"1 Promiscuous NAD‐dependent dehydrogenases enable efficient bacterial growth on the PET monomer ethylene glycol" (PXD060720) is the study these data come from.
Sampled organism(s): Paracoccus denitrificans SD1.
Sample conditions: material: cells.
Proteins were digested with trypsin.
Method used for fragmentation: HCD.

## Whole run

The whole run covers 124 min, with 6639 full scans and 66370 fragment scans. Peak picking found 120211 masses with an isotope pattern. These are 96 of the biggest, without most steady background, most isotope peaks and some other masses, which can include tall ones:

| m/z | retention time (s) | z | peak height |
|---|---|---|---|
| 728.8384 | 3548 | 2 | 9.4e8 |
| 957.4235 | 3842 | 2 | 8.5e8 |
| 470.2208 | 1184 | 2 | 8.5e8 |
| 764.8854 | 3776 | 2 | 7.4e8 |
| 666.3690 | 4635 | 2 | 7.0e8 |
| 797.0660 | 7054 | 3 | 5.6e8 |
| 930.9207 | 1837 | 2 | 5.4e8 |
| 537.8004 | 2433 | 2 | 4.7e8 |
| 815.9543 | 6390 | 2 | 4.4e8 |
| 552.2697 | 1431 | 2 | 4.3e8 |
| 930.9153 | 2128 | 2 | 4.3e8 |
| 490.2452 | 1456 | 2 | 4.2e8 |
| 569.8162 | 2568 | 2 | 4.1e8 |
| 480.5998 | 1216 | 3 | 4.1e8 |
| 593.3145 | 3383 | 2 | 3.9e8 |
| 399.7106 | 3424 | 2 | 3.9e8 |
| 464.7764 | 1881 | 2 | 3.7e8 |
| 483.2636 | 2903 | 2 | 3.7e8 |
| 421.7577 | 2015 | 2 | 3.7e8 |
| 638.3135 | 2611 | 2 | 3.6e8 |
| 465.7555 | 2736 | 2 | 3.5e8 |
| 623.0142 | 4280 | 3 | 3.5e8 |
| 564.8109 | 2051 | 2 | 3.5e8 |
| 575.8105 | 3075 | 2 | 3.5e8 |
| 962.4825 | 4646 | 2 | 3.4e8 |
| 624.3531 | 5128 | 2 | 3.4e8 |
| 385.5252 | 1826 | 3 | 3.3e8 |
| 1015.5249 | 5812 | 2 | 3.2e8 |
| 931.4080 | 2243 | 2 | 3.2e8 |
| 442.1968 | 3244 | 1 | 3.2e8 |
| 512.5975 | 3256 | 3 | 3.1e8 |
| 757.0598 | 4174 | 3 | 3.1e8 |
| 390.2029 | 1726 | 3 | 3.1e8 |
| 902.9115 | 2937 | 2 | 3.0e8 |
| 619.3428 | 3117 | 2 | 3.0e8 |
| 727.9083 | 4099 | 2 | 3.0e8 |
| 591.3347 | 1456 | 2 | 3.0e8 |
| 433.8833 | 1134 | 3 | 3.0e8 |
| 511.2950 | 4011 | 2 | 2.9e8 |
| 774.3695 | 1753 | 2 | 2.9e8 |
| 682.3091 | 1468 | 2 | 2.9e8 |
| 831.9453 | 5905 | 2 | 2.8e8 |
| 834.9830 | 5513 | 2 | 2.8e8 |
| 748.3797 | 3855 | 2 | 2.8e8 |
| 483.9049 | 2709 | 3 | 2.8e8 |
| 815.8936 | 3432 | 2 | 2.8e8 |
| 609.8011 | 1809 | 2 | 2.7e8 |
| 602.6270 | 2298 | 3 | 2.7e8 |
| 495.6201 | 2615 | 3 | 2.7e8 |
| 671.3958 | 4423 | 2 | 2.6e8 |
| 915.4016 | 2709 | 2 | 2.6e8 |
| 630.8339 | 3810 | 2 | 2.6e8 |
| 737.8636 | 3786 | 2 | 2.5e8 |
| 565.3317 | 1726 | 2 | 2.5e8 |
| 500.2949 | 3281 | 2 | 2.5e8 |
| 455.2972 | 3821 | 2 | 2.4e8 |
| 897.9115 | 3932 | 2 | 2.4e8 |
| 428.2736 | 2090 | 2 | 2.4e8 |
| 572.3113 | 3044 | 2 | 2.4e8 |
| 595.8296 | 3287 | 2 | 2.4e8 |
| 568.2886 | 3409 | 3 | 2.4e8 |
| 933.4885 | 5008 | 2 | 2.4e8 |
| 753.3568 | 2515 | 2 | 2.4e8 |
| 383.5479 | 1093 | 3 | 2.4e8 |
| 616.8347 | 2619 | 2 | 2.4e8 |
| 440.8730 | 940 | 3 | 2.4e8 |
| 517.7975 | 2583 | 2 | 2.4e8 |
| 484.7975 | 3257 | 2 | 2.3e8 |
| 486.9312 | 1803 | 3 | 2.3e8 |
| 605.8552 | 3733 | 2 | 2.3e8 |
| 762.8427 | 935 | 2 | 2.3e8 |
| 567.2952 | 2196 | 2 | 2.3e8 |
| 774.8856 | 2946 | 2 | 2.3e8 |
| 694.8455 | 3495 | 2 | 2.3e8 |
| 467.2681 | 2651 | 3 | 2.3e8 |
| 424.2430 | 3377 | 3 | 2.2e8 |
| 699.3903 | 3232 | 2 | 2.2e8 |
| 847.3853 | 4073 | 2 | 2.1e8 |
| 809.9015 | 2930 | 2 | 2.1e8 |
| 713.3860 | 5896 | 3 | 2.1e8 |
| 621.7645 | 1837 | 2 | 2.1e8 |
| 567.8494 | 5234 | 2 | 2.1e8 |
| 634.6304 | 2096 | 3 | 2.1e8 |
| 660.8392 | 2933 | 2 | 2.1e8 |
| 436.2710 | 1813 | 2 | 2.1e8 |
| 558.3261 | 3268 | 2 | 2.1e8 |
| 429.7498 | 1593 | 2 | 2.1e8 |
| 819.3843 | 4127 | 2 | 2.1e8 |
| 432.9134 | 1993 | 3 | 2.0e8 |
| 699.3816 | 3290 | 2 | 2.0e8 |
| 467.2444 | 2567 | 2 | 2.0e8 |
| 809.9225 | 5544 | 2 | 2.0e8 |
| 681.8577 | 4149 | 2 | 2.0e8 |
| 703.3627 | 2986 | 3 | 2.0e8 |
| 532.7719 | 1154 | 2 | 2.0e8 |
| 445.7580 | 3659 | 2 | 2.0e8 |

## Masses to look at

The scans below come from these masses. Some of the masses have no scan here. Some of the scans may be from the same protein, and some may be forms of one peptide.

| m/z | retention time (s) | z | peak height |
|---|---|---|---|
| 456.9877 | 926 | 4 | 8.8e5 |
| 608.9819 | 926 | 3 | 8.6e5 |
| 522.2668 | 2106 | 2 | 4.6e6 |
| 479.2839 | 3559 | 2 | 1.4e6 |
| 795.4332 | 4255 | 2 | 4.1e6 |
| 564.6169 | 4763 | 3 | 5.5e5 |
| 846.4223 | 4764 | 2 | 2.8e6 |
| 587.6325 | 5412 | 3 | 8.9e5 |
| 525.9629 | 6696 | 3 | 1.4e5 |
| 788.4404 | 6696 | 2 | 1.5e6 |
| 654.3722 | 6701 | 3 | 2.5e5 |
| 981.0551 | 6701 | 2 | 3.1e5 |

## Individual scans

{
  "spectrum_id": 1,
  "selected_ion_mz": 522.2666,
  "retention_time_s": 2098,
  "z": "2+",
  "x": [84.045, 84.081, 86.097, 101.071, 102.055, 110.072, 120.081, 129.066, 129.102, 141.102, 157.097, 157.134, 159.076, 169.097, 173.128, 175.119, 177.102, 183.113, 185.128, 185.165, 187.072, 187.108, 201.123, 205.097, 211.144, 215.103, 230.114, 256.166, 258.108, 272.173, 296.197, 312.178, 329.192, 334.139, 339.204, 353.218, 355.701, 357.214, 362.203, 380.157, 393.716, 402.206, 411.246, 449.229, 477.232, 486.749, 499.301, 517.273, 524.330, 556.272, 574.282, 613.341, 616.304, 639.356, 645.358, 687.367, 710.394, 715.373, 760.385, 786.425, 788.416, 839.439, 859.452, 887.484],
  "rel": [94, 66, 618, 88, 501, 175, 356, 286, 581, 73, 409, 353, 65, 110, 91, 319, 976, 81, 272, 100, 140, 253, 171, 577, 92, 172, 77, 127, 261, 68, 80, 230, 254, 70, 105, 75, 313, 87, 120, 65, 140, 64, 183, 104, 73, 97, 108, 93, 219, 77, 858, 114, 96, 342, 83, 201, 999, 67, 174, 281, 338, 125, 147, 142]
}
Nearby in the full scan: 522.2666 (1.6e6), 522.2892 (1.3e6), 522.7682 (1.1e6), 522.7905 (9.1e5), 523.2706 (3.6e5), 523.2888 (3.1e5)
Assignments:
y_1 +R	175.119
y_2 +H	312.178
y_3 +V	411.246
y_4 +L	524.330
y_5 +D	639.356
y_6 +F	786.425
y_6^2	393.716
y_8^2 +GE	486.749
b_2 +AG	129.066
b_3 +E	258.108
y_7-18^2	449.229
a_2	101.071
a_3	230.114
int(GEF)	334.139
imm. E-18	84.045
imm. L/I	86.097
imm. E	102.055
imm. H	110.072
imm. F	120.081
Peptide: AGEFDLVHR
Confidence: very strong

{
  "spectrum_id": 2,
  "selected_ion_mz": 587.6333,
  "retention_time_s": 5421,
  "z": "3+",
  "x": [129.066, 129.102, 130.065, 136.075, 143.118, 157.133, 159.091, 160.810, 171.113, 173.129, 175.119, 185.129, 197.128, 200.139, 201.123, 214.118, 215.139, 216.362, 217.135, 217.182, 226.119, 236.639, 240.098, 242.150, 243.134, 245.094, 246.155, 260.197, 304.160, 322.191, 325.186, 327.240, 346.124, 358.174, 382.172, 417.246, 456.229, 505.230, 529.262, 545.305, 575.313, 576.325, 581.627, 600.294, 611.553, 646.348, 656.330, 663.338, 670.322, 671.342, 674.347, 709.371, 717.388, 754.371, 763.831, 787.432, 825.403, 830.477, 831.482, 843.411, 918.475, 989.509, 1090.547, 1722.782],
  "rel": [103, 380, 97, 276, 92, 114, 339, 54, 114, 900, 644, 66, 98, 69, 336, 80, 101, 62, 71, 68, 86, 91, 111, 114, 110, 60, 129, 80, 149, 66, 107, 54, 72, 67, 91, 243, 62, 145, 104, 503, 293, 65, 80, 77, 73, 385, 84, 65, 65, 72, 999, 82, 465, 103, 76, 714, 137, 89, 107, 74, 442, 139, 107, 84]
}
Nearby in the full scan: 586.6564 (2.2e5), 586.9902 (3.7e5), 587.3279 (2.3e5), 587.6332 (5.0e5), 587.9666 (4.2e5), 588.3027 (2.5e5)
Assignments:
y_1 +R	175.119
y_2 +E	304.160
y_3 +I	417.246
y_4 +Q	545.305
y_5 +E	674.347
y_6 +L	787.432
y_7 +M	918.475
y_8 +A	989.509
y_9 +T	1090.547
b_2 +SI	201.123
b_5 +EQA	529.262
b_6 +A	600.294
b_7 +A	671.342
y_5-18	656.330
b_8-18	754.371
b_9-18	825.403
a_2	173.129
precursor-18^3	581.627
int(AAA)	214.118
int(IE-28)	215.139
int(QI)	242.150
int(IE)	243.134
Peptide: SIEQAAATAMLEQIER
Confidence: very strong

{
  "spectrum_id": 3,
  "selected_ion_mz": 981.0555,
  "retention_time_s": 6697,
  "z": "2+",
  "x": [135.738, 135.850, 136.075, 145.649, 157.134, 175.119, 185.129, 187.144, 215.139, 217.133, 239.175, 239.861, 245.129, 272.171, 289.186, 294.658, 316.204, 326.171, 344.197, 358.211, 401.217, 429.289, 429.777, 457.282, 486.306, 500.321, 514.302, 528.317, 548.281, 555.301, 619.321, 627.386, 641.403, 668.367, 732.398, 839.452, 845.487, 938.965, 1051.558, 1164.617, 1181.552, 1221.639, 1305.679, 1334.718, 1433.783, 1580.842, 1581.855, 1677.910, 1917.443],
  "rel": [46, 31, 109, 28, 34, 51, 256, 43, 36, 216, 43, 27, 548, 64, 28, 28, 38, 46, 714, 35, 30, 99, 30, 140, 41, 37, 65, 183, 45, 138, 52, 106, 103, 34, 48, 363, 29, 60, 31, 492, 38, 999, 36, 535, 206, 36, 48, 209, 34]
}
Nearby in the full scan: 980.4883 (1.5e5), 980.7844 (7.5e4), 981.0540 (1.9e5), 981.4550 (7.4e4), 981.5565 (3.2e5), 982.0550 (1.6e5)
Assignments:
y_1 +R	175.119
y_2 +P	272.171
y_4 +PW	555.301
y_7 +GNL	839.452
y_10 +PLN(+0.98)	1164.617
y_11 +G	1221.639
y_12 +I	1334.718
y_13 +V	1433.783
y_14 +F	1580.842
y_15 +P	1677.910
b_2 +LA	185.129
b_5 +VPF	528.317
b_6 +V	627.386
a_2	157.134
a_5	500.321
int(PF-28)	217.133
int(PF)	245.129
int(PLN(+0.98))	326.171
int(VPF)	344.197
int(PFVI)	457.282
int(PFVIG)	514.302
y_14 M+1	1581.855
Peptide: LAVPFVIGPLN(+0.98)GNLPWPR
Confidence: strong

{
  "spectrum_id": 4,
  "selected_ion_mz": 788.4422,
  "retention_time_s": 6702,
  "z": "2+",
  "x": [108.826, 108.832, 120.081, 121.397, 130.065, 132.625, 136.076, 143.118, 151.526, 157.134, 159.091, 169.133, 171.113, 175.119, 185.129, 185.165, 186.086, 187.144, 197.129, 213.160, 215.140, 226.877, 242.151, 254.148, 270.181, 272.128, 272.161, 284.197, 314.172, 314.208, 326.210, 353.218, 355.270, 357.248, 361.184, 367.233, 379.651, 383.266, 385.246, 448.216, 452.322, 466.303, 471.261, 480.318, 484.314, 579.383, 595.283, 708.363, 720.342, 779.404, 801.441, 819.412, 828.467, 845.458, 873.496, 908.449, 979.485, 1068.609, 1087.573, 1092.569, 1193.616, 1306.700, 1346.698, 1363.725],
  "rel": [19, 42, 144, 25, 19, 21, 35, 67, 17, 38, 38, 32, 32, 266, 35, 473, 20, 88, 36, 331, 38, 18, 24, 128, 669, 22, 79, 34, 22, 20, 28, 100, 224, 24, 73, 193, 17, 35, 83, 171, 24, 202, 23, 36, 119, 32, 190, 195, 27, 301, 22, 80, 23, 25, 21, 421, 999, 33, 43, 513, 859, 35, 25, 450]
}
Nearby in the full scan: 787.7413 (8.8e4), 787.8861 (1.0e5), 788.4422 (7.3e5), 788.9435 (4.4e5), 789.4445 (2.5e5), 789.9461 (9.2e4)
Assignments:
y_1 +R	175.119
y_3 +AD	361.184
y_4 +S	448.216
y_5 +F	595.283
y_6 +L	708.363
y_7 +A	779.404
y_8 +E	908.449
y_9 +A	979.485
y_10 +I	1092.569
y_11 +T	1193.616
y_12 +L	1306.700
y_13 +G	1363.725
b_2 +VL	213.160
b_3 +G	270.181
b_4 +L	383.266
b_5 +T	484.314
y_13-17	1346.698
b_5-18	466.303
b_6-18	579.383
a_2	185.165
a_4	355.270
int(LG-28)	143.118
int(IA-28)	157.134
int(LG)	171.113
int(IA)	185.129
int(LT-28)	187.144
int(LT-18)	197.129
int(LT)	215.140
int(GLT-18)	254.148
int(GLT)	272.161
int(LGL)	284.197
int(IAE)	314.172
int(LGLT)	385.246
imm. F	120.081
Peptide: VLGLTIAEALFSADR
Confidence: very strong

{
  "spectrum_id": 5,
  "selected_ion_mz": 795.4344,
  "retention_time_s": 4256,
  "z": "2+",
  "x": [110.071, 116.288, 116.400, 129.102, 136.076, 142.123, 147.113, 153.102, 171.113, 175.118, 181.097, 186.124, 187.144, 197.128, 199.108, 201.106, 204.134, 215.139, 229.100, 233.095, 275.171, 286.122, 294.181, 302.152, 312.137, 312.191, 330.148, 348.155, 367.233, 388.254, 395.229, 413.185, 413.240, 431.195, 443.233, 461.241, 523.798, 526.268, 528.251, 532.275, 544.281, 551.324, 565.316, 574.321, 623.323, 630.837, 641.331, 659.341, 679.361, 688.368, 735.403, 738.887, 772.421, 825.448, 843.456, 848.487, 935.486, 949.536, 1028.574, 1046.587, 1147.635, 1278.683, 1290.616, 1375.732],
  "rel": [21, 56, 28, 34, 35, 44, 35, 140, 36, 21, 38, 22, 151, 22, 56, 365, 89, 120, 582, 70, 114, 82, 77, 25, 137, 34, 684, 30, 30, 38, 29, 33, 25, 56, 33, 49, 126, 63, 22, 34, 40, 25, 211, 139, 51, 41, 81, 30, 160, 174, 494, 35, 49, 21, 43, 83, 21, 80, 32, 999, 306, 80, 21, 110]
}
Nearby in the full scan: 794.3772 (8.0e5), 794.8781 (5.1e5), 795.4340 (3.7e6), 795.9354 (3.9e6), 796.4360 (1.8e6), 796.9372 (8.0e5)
Assignments:
y_1 +K	147.113
y_2 +G	204.134
y_3 +A	275.171
y_4 +I	388.254
y_5 +Y	551.324
y_7 +PS	735.403
y_8 +L	848.487
y_9 +T	949.536
y_10 +P	1046.587
y_10^2	523.798
y_11 +T	1147.635
y_11^2	574.321
y_12 +M	1278.683
y_13 +P	1375.732
y_13^2	688.368
y_14^2 +T	738.887
b_2 +IT	215.139
b_3 +P	312.191
b_4 +M	443.233
b_5 +T	544.281
b_6 +P	641.331
y_1-18	129.102
y_2-18	186.124
y_10-18	1028.574
y_11-18^2	565.316
y_12-18^2	630.837
y_13-18^2	679.361
b_2-18	197.128
b_3-18	294.181
b_5-18	526.268
b_6-18	623.323
a_2	187.144
int(TP-28)	171.113
int(TP-18)	181.097
int(TP)	199.108
int(PM-28)	201.106
int(PM)	229.100
int(MT)	233.095
int(TPM-18)	312.137
int(TPM)	330.148
int(PSY)	348.155
int(TPTL)	413.240
int(TPMT)	431.195
int(LPSY)	461.241
int(PMTPT)	528.251
int(PSYIA)	532.275
int(PTLPSY)	659.341
imm. Y	136.076
Peptide: ITPMTPTLPSYIAGK
Confidence: very strong

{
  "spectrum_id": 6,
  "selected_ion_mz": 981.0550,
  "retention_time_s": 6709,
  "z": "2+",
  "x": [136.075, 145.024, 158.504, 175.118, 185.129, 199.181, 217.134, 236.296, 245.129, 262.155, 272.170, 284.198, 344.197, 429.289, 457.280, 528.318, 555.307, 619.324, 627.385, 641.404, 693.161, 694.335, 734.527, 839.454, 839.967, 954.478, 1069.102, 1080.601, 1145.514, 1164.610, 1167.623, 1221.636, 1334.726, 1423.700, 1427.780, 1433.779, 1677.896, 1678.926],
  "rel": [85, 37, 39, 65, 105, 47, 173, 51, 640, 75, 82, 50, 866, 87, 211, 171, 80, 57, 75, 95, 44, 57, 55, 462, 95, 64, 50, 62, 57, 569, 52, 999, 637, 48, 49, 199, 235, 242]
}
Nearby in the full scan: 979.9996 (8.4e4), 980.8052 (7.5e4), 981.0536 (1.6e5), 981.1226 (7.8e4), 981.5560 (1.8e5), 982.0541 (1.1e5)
The same precursor as scan 3 and at about the same time. The peaks in common include that scan's y_2, y_4, y_7, y_10, y_11, y_12, y_13 and y_15.
Assignments:
y_1 +R	175.118
y_2 +P	272.170
y_4 +PW	555.307
y_7 +GNL	839.454
y_8 +N(+0.98)	954.478
y_10 +PL	1164.610
y_11 +G	1221.636
y_12 +I	1334.726
y_13 +V	1433.779
y_15 +PF	1677.896
b_2 +LA	185.129
b_3 +V	284.198
b_5 +PF	528.318
b_6 +V	627.385
int(PF-28)	217.134
int(PF)	245.129
int(VPF)	344.197
int(PFVI)	457.280
Peptide: LAVPFVIGPLN(+0.98)GNLPWPR
Confidence: strong
Also possible: LAVPFVIGPLNGN(+0.98)LPWPR (very weak)

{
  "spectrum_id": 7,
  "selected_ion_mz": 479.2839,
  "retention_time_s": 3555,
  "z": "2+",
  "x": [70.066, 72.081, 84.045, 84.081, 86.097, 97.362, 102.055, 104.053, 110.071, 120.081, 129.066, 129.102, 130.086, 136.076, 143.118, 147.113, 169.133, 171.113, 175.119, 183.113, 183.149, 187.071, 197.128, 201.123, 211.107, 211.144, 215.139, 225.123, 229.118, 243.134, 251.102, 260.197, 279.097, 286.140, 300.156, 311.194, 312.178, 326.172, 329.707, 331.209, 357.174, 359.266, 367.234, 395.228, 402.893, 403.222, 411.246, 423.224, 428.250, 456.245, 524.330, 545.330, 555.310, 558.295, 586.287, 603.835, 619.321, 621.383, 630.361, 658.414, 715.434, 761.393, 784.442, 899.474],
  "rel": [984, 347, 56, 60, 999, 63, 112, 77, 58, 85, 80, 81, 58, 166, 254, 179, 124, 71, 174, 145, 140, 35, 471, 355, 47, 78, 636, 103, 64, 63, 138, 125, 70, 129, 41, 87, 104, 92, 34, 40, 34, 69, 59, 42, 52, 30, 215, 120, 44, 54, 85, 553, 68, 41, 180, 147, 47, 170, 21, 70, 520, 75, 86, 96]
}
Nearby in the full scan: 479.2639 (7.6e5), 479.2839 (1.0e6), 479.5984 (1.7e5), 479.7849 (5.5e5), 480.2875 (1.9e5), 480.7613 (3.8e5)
Assignments:
y_1 +K	147.113
y_2 +L	260.197
y_3 +V	359.266
y_5 +GE	545.330
y_6 +L	658.414
y_6^2	329.707
y_7 +G	715.434
b_2 +EI	243.134
b_3 +G	300.156
y_1-18	129.102
y_1-17	130.086
b_2-18	225.123
b_4-18	395.228
a_1	102.055
a_2	215.139
int(GEV)	286.140
int(GLGE)	357.174
imm. V	72.081
imm. E-18	84.045
imm. K-17	84.081
imm. L/I	86.097
Peptide: EIGLGEVLK
Confidence: very strong

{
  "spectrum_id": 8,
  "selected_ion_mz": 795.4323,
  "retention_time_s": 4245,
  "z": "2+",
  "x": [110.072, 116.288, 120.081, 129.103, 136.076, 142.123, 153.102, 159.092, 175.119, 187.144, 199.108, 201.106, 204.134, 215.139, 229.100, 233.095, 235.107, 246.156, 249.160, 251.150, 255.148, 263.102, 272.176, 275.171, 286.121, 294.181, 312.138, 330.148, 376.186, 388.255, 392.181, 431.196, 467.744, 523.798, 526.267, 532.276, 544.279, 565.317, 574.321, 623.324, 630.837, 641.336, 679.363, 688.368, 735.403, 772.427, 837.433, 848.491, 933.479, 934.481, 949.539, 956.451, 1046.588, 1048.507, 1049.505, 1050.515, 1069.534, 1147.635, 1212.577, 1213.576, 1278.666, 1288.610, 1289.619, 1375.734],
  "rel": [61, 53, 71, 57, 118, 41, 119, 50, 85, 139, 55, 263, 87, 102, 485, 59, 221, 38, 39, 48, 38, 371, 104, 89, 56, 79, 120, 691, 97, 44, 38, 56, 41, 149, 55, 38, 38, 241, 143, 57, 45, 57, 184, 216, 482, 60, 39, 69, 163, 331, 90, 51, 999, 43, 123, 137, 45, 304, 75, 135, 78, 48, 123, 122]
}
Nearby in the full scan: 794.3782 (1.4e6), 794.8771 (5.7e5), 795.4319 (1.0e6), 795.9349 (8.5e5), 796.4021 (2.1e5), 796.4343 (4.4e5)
Same precursor as scan 5 and at about the same time. Recurring here: that scan's y_9, y_10, y_10^2, y_11, y_11^2, y_12, y_13 and y_13^2.
Assignments:
y_2 +GK	204.134
y_3 +A	275.171
y_4 +I	388.255
y_7 +PSY	735.403
y_8 +L	848.491
y_9 +T	949.539
y_10 +P	1046.588
y_10^2	523.798
y_11 +T	1147.635
y_11^2	574.321
y_12 +M	1278.666
y_13 +P	1375.734
y_13^2	688.368
b_2 +IT	215.139
b_5 +PMT	544.279
b_6 +P	641.336
y_1-18	129.103
y_11-18^2	565.317
y_12-18^2	630.837
y_13-18^2	679.363
b_3-18	294.181
b_5-18	526.267
b_6-18	623.324
a_2	187.144
int(TP)	199.108
int(PM-28)	201.106
int(PM)	229.100
int(MT)	233.095
int(TPM-18)	312.138
int(TPM)	330.148
int(TPMT)	431.196
int(PSYIA)	532.276
imm. Y	136.076
Peptide: ITPMTPTLPSYIAGK
Confidence: very strong

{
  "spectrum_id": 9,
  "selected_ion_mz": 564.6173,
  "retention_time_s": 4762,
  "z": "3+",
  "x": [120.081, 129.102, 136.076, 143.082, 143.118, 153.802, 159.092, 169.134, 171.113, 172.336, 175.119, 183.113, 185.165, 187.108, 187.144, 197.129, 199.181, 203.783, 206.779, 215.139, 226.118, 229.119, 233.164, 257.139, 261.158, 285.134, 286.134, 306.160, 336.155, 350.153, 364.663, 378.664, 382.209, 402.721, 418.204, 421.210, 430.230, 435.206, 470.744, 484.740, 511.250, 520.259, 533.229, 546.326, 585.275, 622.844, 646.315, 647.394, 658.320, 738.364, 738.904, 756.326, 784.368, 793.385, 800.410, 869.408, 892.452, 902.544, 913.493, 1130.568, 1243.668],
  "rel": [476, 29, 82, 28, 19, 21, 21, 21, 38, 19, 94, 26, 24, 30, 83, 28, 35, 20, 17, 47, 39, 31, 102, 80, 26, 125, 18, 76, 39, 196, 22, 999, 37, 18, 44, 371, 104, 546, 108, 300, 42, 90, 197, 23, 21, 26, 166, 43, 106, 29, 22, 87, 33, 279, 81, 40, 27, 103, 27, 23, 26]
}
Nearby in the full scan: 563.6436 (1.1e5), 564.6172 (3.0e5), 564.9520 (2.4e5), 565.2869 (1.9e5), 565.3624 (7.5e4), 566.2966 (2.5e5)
Assignments:
y_1 +R	175.119
y_3 +NE	418.204
y_4 +D	533.229
y_5 +L	646.315
y_6 +F	793.385
y_7 +V	892.452
y_8^2 +F	520.259
b_2 +AA	143.082
int(PQGV)	382.209
int(PQGVE)	511.250
int(PQGVEF)	658.320
imm. F	120.081
Peptide: AAPQGVEFVFLDNER
Confidence: very strong

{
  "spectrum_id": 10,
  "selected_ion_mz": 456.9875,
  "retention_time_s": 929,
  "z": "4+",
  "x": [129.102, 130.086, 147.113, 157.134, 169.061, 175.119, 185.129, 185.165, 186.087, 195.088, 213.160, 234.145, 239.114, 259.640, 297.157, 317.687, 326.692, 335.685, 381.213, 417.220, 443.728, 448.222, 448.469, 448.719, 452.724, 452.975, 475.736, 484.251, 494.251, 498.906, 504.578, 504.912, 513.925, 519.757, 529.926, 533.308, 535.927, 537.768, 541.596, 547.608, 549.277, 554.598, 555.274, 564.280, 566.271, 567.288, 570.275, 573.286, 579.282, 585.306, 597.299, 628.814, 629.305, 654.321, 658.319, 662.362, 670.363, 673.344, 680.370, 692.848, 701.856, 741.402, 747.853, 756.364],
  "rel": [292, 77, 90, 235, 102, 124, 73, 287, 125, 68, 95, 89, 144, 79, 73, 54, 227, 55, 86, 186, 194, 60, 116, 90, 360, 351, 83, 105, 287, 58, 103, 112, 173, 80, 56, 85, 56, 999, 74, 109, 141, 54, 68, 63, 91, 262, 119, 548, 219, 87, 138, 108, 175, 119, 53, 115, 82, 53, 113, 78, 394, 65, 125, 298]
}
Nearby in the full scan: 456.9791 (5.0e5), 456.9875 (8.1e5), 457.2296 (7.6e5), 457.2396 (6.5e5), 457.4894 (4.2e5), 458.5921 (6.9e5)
Assignments:
y_1 +R	175.119
y_3 +NQ	417.220
y_5 +PD	629.305
y_7^2 +TR	443.728
y_8^2 +T	494.251
y_9^2 +S	537.768
y_10^2 +A	573.286
y_12^2 +SI	673.344
y_13^2 +G	701.856
y_14^3 +H	513.925
y_15^3 +T	547.608
y_16^3 +L	585.306
b_2 +AL	185.129
b_6	567.288
b_7 +I	680.370
y_10-18^2	564.280
y_13-18^2	692.848
b_6-18	549.277
b_7-18	662.362
a_2	157.134
int(HG)	195.088
int(TH)	239.114
Peptide: ALTHGSIASTTRPDNQR
Confidence: very strong

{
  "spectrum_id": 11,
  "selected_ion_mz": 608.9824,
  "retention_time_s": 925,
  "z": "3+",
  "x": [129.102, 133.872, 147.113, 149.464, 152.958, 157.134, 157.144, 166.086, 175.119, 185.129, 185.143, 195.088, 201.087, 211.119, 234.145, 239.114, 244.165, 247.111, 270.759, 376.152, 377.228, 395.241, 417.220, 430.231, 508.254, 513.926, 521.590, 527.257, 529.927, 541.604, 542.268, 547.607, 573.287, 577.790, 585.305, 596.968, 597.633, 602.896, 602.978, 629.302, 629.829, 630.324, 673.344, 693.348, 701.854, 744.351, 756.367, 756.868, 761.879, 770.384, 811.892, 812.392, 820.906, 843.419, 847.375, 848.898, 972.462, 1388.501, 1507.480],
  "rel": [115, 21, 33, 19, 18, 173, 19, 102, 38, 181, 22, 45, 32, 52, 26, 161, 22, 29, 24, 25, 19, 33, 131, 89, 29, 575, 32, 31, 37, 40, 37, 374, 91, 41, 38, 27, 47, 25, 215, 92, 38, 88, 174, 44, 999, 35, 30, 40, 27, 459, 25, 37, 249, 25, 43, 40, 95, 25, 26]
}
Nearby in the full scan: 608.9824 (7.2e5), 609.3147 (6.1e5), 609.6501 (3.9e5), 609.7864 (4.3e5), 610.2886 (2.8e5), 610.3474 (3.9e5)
The same neutral mass as scan 10, at another charge and at about the same time. Shared peaks include scan 10's y_3, y_5, y_10^2, y_12^2, y_13^2, y_14^3, y_15^3 and y_16^3.
Assignments:
y_1 +R	175.119
y_3 +NQ	417.220
y_5 +PD	629.302
y_10^2	573.287
y_11^2 +I	629.829
y_12^2 +S	673.344
y_13^2 +G	701.854
y_14^2 +H	770.384
y_14^3	513.926
y_15^2 +T	820.906
y_15^3	547.607
y_16^3 +L	585.305
b_2 +AL	185.129
b_15^2	761.879
y_13-17^2	693.348
y_15-17^2	812.392
a_2	157.134
precursor-18^3	602.978
int(HG)	195.088
int(TH-28)	211.119
int(TH)	239.114
Peptide: ALTHGSIASTTRPDNQR
Confidence: very strong
Likely also present: VM(+15.99)EVANEPGEK/2 at m/z 609.79, with y_1 147.113, b_2 247.111, b_3 376.152, y_4 430.231, y_7 744.351, y_8 843.419, y_9 972.462

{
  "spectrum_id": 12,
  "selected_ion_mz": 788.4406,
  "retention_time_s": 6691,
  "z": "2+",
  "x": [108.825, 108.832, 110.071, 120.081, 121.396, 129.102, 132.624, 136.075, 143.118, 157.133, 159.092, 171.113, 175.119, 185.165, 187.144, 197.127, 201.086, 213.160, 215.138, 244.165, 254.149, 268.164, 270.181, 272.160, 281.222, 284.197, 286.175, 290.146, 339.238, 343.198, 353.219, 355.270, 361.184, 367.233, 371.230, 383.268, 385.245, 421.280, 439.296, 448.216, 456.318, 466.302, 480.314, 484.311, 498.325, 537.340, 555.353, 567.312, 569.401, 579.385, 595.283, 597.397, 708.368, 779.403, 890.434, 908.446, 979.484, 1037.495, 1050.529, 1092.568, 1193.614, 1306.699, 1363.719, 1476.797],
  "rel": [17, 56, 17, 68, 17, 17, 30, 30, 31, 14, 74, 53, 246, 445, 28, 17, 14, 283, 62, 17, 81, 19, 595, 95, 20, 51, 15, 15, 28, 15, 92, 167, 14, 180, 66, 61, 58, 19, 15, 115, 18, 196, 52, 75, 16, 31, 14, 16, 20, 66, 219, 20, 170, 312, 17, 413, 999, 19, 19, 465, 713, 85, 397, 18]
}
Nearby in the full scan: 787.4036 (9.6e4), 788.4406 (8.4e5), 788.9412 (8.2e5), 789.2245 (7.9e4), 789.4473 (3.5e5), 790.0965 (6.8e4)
Same precursor as scan 4 and at about the same time. Shared peaks include scan 4's y_6, y_7, y_8, y_9, y_10, y_11, y_12 and y_13.
Assignments:
y_1 +R	175.119
y_2 +D	290.146
y_3 +A	361.184
y_4 +S	448.216
y_5 +F	595.283
y_6 +L	708.368
y_7 +A	779.403
y_8 +E	908.446
y_9 +A	979.484
y_10 +I	1092.568
y_11 +T	1193.614
y_12 +L	1306.699
y_13 +G	1363.719
y_14 +L	1476.797
b_2 +VL	213.160
b_3 +G	270.181
b_4 +L	383.268
b_5 +T	484.311
b_6 +I	597.397
y_8-18	890.434
b_5-18	466.302
b_6-18	579.385
a_2	185.165
a_4	355.270
a_5	456.318
a_6	569.401
int(LG-28)	143.118
int(LG)	171.113
int(LT-28)	187.144
int(LT-18)	197.127
int(AE)	201.086
int(LT)	215.138
int(GLT-18)	254.149
int(TIA-18)	268.164
int(GLT)	272.160
int(LGL)	284.197
int(TIA)	286.175
int(LGLT)	385.245
imm. F	120.081
Peptide: VLGLTIAEALFSADR
Confidence: very strong

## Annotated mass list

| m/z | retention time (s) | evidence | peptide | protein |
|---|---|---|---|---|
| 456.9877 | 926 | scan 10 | ALTHGSIASTTRPDNQR | rnc |
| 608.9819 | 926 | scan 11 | ALTHGSIASTTRPDNQR | rnc |
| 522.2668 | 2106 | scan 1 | AGEFDLVHR | Glycosyl transferase, group 1 (A1B878) |
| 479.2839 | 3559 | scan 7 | EIGLGEVLK | rnc |
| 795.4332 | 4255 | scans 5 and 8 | ITPMTPTLPSYIAGK | Glycosyl transferase, group 1 (A1B878) |
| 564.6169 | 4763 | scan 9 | AAPQGVEFVFLDNER | Glycosyl transferase, group 1 (A1B878) |
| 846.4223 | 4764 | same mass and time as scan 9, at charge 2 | AAPQGVEFVFLDNER | Glycosyl transferase, group 1 (A1B878) |
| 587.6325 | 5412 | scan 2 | SIEQAAATAMLEQIER | rnc |
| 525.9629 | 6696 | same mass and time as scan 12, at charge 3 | VLGLTIAEALFSADR | rnc |
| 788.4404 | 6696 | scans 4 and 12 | VLGLTIAEALFSADR | rnc |
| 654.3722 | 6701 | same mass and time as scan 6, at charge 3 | LAVPFVIGPLN(+0.98)GNLPWPR (site uncertain) | Glycosyl transferase, group 1 (A1B878) |
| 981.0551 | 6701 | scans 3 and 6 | LAVPFVIGPLN(+0.98)GNLPWPR | Glycosyl transferase, group 1 (A1B878) |

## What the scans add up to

- Scans 1, 3, 5, 6, 8 and 9: 4 peptides of Glycosyl transferase, group 1 (Pden_3655, A1B878). These scans cover residues 65-79 and 127-168 of its 442 residues.
- Scans 2, 4, 7, 10, 11 and 12: 4 peptides of Ribonuclease 3 (rnc, A1AZ39). These scans cover residues 39-55, 63-77, 103-111 and 224-239 of its 241 residues.